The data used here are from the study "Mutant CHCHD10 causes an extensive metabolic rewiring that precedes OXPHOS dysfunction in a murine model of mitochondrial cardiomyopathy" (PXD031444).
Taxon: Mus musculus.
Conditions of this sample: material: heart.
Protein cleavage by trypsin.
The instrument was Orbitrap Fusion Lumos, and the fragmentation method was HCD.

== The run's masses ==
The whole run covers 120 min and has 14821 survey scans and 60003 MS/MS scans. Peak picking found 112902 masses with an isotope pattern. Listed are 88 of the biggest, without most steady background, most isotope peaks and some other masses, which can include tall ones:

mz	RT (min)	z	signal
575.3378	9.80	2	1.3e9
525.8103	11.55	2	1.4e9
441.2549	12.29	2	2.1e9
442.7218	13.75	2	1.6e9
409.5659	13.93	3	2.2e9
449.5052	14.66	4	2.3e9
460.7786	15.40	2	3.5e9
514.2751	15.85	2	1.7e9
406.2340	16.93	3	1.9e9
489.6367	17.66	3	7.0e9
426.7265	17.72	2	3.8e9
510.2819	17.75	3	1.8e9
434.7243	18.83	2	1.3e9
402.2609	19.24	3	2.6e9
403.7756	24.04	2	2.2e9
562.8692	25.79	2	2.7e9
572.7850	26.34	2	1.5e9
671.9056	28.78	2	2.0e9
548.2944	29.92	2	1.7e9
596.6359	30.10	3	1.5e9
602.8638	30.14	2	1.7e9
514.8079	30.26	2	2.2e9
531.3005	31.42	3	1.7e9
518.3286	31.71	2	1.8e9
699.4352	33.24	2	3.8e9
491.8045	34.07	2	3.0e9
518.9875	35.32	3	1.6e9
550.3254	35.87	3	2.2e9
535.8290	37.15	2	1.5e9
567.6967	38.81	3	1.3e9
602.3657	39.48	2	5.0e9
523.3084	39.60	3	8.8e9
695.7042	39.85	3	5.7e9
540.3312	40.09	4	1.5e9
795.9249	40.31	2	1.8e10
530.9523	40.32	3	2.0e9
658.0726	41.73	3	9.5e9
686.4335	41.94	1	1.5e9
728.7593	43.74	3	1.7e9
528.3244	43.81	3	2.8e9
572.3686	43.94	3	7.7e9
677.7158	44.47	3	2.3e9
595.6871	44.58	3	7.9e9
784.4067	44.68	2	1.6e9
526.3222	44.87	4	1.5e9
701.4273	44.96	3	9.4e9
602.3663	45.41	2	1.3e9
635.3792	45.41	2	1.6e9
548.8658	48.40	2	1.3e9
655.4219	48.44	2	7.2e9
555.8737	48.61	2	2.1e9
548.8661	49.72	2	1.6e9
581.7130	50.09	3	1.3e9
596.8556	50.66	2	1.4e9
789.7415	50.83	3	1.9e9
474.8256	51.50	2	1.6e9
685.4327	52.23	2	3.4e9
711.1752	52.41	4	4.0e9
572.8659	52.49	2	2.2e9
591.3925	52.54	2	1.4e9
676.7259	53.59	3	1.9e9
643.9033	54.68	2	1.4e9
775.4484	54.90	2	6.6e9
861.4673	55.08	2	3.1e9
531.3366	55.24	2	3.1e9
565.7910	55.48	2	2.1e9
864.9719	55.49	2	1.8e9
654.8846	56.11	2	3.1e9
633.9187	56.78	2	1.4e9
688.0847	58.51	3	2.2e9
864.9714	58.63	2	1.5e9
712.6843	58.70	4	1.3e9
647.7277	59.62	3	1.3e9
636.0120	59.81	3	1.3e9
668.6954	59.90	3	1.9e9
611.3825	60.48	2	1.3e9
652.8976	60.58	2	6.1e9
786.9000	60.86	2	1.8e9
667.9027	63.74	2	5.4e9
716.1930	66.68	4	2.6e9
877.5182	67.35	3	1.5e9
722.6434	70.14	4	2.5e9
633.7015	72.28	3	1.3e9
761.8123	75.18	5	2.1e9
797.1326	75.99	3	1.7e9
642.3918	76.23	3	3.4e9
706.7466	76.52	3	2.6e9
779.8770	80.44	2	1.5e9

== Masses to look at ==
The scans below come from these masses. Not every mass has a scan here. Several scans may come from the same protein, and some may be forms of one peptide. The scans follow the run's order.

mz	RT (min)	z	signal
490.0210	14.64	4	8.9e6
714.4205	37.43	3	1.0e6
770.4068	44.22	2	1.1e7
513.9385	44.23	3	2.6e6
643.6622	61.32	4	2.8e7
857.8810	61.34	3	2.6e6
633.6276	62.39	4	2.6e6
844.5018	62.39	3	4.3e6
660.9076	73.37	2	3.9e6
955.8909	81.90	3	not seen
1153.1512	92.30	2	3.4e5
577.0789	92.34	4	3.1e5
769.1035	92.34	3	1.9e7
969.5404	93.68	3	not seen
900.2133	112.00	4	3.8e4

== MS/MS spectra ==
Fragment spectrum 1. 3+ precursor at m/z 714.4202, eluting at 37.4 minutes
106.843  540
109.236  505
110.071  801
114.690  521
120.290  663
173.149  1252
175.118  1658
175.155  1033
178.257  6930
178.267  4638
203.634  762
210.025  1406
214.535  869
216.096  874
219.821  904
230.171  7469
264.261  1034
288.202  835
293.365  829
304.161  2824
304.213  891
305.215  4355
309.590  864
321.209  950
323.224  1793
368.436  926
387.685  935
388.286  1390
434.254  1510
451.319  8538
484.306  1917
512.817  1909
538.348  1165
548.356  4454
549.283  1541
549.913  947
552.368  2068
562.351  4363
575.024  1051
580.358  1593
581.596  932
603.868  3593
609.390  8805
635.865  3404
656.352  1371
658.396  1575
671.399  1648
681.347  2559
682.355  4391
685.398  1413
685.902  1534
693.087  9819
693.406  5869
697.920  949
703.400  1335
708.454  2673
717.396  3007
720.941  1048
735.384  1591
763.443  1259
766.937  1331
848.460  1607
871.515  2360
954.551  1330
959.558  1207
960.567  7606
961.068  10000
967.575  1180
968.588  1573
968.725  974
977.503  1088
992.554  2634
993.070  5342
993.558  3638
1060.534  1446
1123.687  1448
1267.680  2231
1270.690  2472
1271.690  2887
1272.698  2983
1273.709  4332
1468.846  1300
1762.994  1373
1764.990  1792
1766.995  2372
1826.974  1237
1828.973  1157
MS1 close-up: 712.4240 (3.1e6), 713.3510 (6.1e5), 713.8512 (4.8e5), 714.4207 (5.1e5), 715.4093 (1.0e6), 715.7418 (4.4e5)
Interpretation: [TMTpro]-TK[TMTpro]EGVM[Oxidation]YVGTK[TMTpro] - 99%
Matched peaks: precursor-CH4SO^3 (693.087) | y3 (609.390) | y1 (451.319) | b5^2 (562.351) | cleaved tag (305.215) | b6^2 (635.865) | b7^2 (717.396) | y4 (708.454) | y5 (871.515) | y2 (552.368) | b3^2 (484.306) | b4^2 (512.817) | b5 (1123.687) | b8^2 (766.937) | y6-CH4SO (954.551)

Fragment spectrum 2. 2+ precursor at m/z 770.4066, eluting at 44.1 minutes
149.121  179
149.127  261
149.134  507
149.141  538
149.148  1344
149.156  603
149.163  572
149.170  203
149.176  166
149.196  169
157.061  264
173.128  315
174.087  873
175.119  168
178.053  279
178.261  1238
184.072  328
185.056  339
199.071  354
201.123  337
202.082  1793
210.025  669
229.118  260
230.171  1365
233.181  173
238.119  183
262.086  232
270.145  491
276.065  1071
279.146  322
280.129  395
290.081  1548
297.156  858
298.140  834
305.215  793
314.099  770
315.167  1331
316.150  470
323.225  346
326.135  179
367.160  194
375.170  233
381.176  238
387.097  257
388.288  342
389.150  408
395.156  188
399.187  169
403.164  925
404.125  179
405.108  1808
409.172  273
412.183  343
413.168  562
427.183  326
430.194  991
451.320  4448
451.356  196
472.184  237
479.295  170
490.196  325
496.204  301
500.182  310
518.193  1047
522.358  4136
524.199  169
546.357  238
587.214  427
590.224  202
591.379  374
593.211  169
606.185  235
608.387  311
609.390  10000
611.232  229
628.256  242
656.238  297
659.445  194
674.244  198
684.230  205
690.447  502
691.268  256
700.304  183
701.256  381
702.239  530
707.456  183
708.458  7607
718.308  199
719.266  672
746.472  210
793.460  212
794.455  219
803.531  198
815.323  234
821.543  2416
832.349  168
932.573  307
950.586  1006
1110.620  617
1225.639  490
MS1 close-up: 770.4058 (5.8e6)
Interpretation: NSLDC[Carbamidomethyl]EIVSAK[TMTpro] - 99%
Matched peaks: y3 (609.390) | y4 (708.458) | y1 (451.320) | y2 (522.358) | y5 (821.543) | int. DC[Carbamidomethyl]E (405.108) | b2 (202.082) | int. C[Carbamidomethyl]E (290.081) | b3 (315.167) | int. DC[Carbamidomethyl] (276.065) | int. LDC[Carbamidomethyl]E (518.193) | y6 (950.586) | b4 (430.194) | int. C[Carbamidomethyl]EI (403.164) | a2 (174.087) | b3-H2O (297.156) | b3-NH3 (298.140) | cleaved tag (305.215) | b6 (719.266) | y7 (1110.620) | b4-NH3 (413.168) | b6-NH3 (702.239) | y4-H2O (690.447) | y8 (1225.639) | int. SLD (316.150) | int. LDC[Carbamidomethyl] (389.150) | b6-H2O (701.256) | y3-H2O (591.379) | b4-H2O (412.183) | b2-NH3 (185.056) | int. SL (201.123) | b2-H2O (184.072) | int. SL-CO (173.128) | y6-H2O (932.573) | int. LD (229.118) | int. DC[Carbamidomethyl]E-H2O (387.097) | a6 (691.268) | b7-NH3 (815.323) | int. C[Carbamidomethyl]E-CO (262.086) | b5 (590.224) | y5-H2O (803.531) | b7 (832.349)

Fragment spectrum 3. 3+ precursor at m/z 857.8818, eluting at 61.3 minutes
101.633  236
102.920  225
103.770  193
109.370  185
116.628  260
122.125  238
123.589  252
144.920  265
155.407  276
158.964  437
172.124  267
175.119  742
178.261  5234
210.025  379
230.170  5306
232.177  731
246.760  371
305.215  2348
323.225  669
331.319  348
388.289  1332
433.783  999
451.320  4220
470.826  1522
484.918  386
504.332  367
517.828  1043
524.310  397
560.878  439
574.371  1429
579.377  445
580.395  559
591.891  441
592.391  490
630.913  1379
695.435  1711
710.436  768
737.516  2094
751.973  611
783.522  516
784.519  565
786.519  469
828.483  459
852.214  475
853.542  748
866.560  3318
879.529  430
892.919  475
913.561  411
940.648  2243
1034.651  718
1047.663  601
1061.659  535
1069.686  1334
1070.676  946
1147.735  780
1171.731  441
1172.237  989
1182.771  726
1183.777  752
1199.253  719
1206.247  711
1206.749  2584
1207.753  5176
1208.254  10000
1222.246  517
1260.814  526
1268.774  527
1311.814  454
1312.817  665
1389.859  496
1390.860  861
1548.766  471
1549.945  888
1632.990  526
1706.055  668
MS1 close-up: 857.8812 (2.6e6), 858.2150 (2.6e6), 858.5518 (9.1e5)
Interpretation: [TMTpro]-K[TMTpro]EPALLELEGK[TMTpro]K[TMTpro] - 99%
Matched peaks: y1 (451.320) | b2 (866.560) | cleaved tag (305.215) | y3 (940.648) | b1 (737.516) | b7^2 (695.435) | y3^2 (470.826) | b5^2 (574.371) | b6^2 (630.913) | y4 (1069.686) | b4^2 (517.828) | b2^2 (433.783) | b5 (1147.735) | y5 13C (1183.777) | y10^2 (853.542) | y5 (1182.771) | b4 (1034.651) | y6 13C (1312.817) | b8^2 (751.973) | b6 (1260.814) | b7 (1389.859) | y5^2 13C (592.391) | y6 (1311.814) | y5^2 (591.891) | int. PALLE (524.310)

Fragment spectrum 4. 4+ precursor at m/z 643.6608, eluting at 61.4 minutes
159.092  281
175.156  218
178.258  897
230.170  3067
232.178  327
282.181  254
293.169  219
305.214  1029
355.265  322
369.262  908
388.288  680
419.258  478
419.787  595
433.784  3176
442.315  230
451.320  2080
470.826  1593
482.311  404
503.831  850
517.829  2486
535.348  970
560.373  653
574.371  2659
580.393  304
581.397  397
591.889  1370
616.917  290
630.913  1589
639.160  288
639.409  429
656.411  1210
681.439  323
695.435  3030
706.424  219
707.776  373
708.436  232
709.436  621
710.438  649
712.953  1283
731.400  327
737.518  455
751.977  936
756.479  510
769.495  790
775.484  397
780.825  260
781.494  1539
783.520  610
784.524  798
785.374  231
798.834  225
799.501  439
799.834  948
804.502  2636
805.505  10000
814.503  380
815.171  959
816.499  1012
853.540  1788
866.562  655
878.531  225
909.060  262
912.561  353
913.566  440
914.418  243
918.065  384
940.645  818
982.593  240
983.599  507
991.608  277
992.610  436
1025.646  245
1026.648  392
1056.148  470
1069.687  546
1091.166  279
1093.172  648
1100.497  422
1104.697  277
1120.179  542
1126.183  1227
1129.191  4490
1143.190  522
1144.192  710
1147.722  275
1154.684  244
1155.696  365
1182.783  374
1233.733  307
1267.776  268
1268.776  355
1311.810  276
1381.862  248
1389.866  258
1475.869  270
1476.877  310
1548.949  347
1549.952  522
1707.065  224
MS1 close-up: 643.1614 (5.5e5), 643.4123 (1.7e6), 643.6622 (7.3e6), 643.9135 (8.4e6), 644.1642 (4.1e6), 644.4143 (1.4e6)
Same neutral mass as scan 3, in a different charge state and at about the same time. Recurring here: scan 3's b8^2, y1, y3, y3^2, y4, y5^2, y6 and y10^2.
Interpretation: [TMTpro]-K[TMTpro]EPALLELEGK[TMTpro]K[TMTpro] - 99%
Matched peaks: b2^2 (433.784) | b7^2 (695.435) | b5^2 (574.371) | b4^2 (517.829) | y1 (451.320) | y10^2 (853.540) | y3^2 (470.826) | b6^2 (630.913) | y5^2 (591.889) | y7^2 (712.953) | y6^2 (656.411) | cleaved tag (305.214) | b9^2 (816.499) | y4^2 (535.348) | b8^2 (751.977) | b1^2 (369.262) | y3 (940.645) | y8^2 (769.495) | b2 (866.562) | y4 (1069.687) | b1 (737.518) | precursor-NH3^4 (639.409) | b3^2 (482.311) | y11^2 (918.065) | b11^3 (707.776) | precursor-H2O^4 (639.160) | y6 (1311.810) | y11-H2O^2 (909.060) | b7 (1389.866) | int. PAL (282.181) | y2^2 (442.315)

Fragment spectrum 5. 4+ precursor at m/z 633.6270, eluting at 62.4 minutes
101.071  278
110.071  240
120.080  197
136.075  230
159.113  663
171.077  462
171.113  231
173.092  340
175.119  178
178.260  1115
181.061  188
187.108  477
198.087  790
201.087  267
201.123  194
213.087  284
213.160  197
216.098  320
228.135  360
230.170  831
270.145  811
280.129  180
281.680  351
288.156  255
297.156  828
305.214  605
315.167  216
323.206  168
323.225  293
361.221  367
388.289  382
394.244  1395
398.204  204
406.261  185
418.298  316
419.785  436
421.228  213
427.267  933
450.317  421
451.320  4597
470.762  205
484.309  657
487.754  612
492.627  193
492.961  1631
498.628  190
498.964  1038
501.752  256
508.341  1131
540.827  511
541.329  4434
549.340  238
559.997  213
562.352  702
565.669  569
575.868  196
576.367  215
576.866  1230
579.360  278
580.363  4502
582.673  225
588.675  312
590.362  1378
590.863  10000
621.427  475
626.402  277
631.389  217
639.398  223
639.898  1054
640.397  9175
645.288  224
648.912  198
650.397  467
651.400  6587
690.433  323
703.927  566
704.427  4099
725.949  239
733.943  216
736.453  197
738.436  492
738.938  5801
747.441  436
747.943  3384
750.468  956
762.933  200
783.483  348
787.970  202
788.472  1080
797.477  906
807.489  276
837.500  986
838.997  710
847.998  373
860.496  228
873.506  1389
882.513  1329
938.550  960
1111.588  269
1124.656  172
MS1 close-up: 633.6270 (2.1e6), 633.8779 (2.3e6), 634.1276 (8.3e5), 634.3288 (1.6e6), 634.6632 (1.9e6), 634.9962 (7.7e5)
Interpretation: [TMTpro]-TK[TMTpro]ENVVQSVTSVAEK[TMTpro] - 99%
Matched peaks: b5^2 (590.863) | b6^2 (640.397) | y3 (651.400) | b8-H2O^2 (738.938) | y1 (451.320) | y2 (580.363) | b4^2 (541.329) | b7^2 (704.427) | b8^2 (747.943) | b11-H2O^2 (882.513) | b9-H2O^2 (788.472) | y5 (837.500) | y6 (938.550) | y4 (750.468) | b9^2 (797.477) | int. VQS-H2O (297.156) | int. SVT-H2O (270.145) | int. QS-H2O (198.087) | b10-H2O^2 (838.997) | y2-H2O (562.352) | int. SV-CO (159.113) | b3^2 (484.309) | cleaved tag (305.214) | int. SV (187.108) | b2^2 (419.785) | b10^2 (847.998) | int. VQ (228.135) | y2-H2O^2 (281.680) | int. AE-CO (173.092) | int. QS (216.098) | Q immonium (101.071) | int. AE (201.087) | int. SVT (288.156) | int. VA (171.113) | b6-H2O^2 (631.389) | int. VQS (315.167) | int. VT (201.123) | b1 (406.261) | y8 (1124.656)

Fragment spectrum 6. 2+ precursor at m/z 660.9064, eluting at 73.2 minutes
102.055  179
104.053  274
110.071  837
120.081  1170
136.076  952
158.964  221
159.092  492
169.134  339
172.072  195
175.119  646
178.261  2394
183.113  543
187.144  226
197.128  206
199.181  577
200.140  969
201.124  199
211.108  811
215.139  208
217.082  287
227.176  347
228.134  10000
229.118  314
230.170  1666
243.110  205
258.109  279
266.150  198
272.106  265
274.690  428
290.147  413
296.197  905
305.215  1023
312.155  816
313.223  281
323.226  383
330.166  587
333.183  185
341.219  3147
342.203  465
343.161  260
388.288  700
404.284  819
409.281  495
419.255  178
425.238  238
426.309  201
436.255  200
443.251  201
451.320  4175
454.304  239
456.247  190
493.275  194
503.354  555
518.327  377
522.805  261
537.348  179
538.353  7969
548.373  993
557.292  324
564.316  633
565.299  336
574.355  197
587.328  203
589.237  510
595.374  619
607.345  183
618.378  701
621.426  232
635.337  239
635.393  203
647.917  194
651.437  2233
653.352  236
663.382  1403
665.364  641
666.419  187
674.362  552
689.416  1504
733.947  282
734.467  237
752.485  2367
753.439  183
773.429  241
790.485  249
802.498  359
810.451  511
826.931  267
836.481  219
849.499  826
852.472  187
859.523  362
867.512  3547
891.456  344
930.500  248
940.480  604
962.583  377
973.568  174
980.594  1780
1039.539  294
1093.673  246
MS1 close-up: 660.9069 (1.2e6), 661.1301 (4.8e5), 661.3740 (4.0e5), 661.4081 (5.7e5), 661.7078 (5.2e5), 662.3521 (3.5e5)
Interpretation: LNILDTLSK[TMTpro] - 99%
Matched peaks: b2 (228.134) | y2 (538.353) | y1 (451.320) | y5 (867.512) | b3 (341.219) | y4 (752.485) | y3 (651.437) | y6 (980.594) | cleaved tag (305.215) | a2 (200.140) | y5-H2O (849.499) | int. LDT-H2O (312.155) | b2-NH3 (211.108) | int. LDT (330.166) | int. IL-CO (199.181) | int. LS-H2O (183.113) | int. ILD (342.203) | y6-H2O (962.583) | int. IL (227.176) | int. LD (229.118) | int. DT (217.082) | a3 (313.223) | y7 (1093.673) | b4 (454.304) | y4-H2O (734.467) | b6-NH3 (653.352) | int. TL-CO (187.144) | int. TL (215.139) | int. TL-H2O (197.128) | a4 (426.309) | int. ILDT (443.251) | int. LS (201.124) | int. NILD (456.247)

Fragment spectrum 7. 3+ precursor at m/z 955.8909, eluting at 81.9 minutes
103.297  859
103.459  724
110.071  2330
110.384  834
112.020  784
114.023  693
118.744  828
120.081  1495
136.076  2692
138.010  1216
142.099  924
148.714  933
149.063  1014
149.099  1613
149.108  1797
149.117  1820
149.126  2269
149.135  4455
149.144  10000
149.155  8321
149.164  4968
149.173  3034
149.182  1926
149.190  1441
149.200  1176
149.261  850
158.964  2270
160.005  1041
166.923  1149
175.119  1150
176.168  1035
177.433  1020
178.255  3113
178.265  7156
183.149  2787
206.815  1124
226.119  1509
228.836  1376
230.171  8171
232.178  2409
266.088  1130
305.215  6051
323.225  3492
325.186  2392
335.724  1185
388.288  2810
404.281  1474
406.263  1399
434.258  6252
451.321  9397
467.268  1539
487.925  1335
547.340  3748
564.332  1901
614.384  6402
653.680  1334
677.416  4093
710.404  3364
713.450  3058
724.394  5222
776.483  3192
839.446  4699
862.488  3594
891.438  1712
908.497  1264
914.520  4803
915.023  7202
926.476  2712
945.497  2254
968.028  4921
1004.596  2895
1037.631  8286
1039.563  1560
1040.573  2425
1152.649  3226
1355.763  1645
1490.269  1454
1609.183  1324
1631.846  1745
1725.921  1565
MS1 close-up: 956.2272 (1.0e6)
Interpretation: [TMTpro]-ELYESILQK[TMTpro]DPQVVYK[TMTpro] selected as M+1 - 95%
Matched peaks: y1 (451.321) | y6 (1037.631) | b10^2 13C (915.023) | y2 (614.384) | b1 (434.258) | cleaved tag (305.215) | b10^2 (914.520) | b4 (839.446) | b2 (547.340) | b3 (710.404) | b7 (1152.649) | y3 (713.450) | b5 (926.476) | Y immonium (136.076) | b6 13C (1040.573) | int. PQV (325.186) | b6 (1039.563) | a1 (406.263)

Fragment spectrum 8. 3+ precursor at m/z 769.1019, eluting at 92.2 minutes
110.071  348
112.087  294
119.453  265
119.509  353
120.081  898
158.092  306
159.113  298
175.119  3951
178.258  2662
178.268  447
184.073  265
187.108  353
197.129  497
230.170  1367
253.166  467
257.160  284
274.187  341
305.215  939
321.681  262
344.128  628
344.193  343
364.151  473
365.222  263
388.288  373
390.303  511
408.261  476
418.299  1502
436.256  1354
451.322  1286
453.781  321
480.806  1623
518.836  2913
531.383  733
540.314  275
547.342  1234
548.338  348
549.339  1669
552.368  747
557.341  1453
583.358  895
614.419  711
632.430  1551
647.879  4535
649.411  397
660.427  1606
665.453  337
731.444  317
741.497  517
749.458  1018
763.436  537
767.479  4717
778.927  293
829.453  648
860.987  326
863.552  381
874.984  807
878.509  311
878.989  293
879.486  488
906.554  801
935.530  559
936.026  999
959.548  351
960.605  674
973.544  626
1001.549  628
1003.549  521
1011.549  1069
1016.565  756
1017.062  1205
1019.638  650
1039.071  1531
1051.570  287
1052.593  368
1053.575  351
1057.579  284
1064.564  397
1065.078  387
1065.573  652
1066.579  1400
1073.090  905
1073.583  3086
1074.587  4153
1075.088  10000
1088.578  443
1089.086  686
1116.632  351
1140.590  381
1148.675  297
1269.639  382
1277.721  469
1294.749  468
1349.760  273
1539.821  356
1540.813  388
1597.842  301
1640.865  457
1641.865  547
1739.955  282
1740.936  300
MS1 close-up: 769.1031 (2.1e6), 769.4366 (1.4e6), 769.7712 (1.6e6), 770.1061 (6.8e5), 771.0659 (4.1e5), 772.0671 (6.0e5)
Interpretation: [TMTpro]-MLVTFDEELRPLPVSVR - 99%
Matched peaks: y7 (767.479) | y11^2 (647.879) | y1 (175.119) | y9^2 (518.836) | b2 (549.339) | y5 (557.341) | b1 (436.256) | b15^2 13C (1017.062) | b6 (1011.549) | b4 (749.458) | y16^2 13C (936.026) | cleaved tag (305.215) | F immonium (120.081) | y10^2 (583.358) | b12^2 (874.984) | y8-NH3 (906.554) | b15^2 (1016.565) | y9-NH3 (1019.638) | y14^2 (829.453) | y16^2 (935.530) | y14-NH3 13C (1641.865) | precursor-NH3^3 (763.436) | y15^2 13C (879.486) | a1 (408.261) | int. TFD (364.151) | y11-NH3 (1277.721) | y11 (1294.749) | y14-NH3 (1640.865) | y13-NH3 13C (1540.813) | b8 (1269.639) | b7 (1140.590) | y13-NH3 (1539.821) | y3-NH3 (344.193) | y2 (274.187) | y8-NH3^2 (453.781) | b4-H2O (731.444) | b5-H2O (878.509) | y1-NH3 (158.092) | y10-NH3 (1148.675) | R-NH3 immonium (112.087) | y15^2 (878.989) | y13^2 (778.927) | y2-NH3 (257.160) | b16-NH3^2 (1057.579) | y5-NH3 (540.314)

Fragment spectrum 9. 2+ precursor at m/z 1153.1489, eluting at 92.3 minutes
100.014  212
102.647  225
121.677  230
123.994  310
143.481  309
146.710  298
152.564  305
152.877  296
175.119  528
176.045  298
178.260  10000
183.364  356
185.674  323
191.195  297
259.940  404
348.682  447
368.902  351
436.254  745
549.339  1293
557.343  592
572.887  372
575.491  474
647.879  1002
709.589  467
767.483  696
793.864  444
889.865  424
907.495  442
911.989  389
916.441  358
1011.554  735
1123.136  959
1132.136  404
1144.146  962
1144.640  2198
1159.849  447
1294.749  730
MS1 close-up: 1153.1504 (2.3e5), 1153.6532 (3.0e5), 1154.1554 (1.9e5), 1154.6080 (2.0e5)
Same neutral mass as scan 8, at another charge and at about the same time. Recurring here: that scan's b1, b2, b6, y1, y5, y7, y11 and y11^2.
Interpretation: [TMTpro]-MLVTFDEELRPLPVSVR - 90%
Matched peaks: precursor-NH3^2 (1144.640) | b2 (549.339) | y11^2 (647.879) | precursor-H2O^2 (1144.146) | b1 (436.254) | b6 (1011.554) | y11 (1294.749) | y7 (767.483) | y5 (557.343) | y1 (175.119)

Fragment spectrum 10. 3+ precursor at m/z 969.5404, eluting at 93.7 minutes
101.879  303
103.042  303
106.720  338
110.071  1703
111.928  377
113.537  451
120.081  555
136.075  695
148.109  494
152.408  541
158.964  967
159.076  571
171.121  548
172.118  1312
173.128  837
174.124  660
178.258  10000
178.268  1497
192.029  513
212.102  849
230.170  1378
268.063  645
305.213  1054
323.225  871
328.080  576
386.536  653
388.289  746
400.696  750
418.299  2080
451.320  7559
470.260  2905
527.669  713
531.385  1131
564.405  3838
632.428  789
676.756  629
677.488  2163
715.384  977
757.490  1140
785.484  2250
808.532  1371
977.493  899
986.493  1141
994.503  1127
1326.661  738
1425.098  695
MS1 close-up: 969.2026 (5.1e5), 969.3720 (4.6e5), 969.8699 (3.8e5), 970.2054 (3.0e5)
Interpretation: unidentified

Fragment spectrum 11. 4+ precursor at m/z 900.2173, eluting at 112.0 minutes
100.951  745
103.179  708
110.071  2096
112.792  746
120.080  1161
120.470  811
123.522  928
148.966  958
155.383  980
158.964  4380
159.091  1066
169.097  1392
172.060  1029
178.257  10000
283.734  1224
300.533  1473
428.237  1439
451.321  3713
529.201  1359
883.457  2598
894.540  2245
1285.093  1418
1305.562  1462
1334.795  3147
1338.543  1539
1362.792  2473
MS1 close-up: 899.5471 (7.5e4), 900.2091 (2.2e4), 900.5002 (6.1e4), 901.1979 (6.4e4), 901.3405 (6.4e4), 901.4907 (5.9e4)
Interpretation: no reliable match

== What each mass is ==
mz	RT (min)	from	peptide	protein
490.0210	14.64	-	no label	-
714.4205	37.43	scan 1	[TMTpro]-TK[TMTpro]EGVM[Oxidation]YVGTK[TMTpro]	Sncg
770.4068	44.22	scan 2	NSLDC[Carbamidomethyl]EIVSAK[TMTpro]	Cap1
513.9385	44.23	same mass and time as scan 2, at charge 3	NSLDC[Carbamidomethyl]EIVSAK[TMTpro]	Cap1
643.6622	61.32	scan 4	[TMTpro]-K[TMTpro]EPALLELEGK[TMTpro]K[TMTpro]	Cap1
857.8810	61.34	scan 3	[TMTpro]-K[TMTpro]EPALLELEGK[TMTpro]K[TMTpro]	Cap1
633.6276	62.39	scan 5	[TMTpro]-TK[TMTpro]ENVVQSVTSVAEK[TMTpro]	Sncg
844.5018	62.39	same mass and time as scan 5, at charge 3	[TMTpro]-TK[TMTpro]ENVVQSVTSVAEK[TMTpro]	Sncg
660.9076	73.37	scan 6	LNILDTLSK[TMTpro]	Psmd2
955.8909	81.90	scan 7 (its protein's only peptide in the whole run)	[TMTpro]-ELYESILQK[TMTpro]DPQVVYK[TMTpro] selected as M+1	Tamm41 (rests on one peptide)
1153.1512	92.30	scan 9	[TMTpro]-MLVTFDEELRPLPVSVR	Psmd2
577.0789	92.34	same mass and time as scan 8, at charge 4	[TMTpro]-MLVTFDEELRPLPVSVR	Psmd2
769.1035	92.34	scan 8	[TMTpro]-MLVTFDEELRPLPVSVR	Psmd2
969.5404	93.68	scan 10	no label	-
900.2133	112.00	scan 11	no label	-

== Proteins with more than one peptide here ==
- Scans 1 and 5: 2 peptides of Gamma-synuclein (Sncg, Q9Z0F7). These scans cover residues 33-58 of its 123 residues.
- Scans 2, 3 and 4: 2 peptides of Adenylyl cyclase-associated protein 1 (Cap1, P40124). These scans cover residues 316-327 and 422-432 of its 474 residues.
- Scans 6, 8 and 9: 2 peptides of 26S proteasome non-ATPase regulatory subunit 2 (Psmd2, Q8VDM4). These scans cover residues 704-712 and 829-845 of its 908 residues.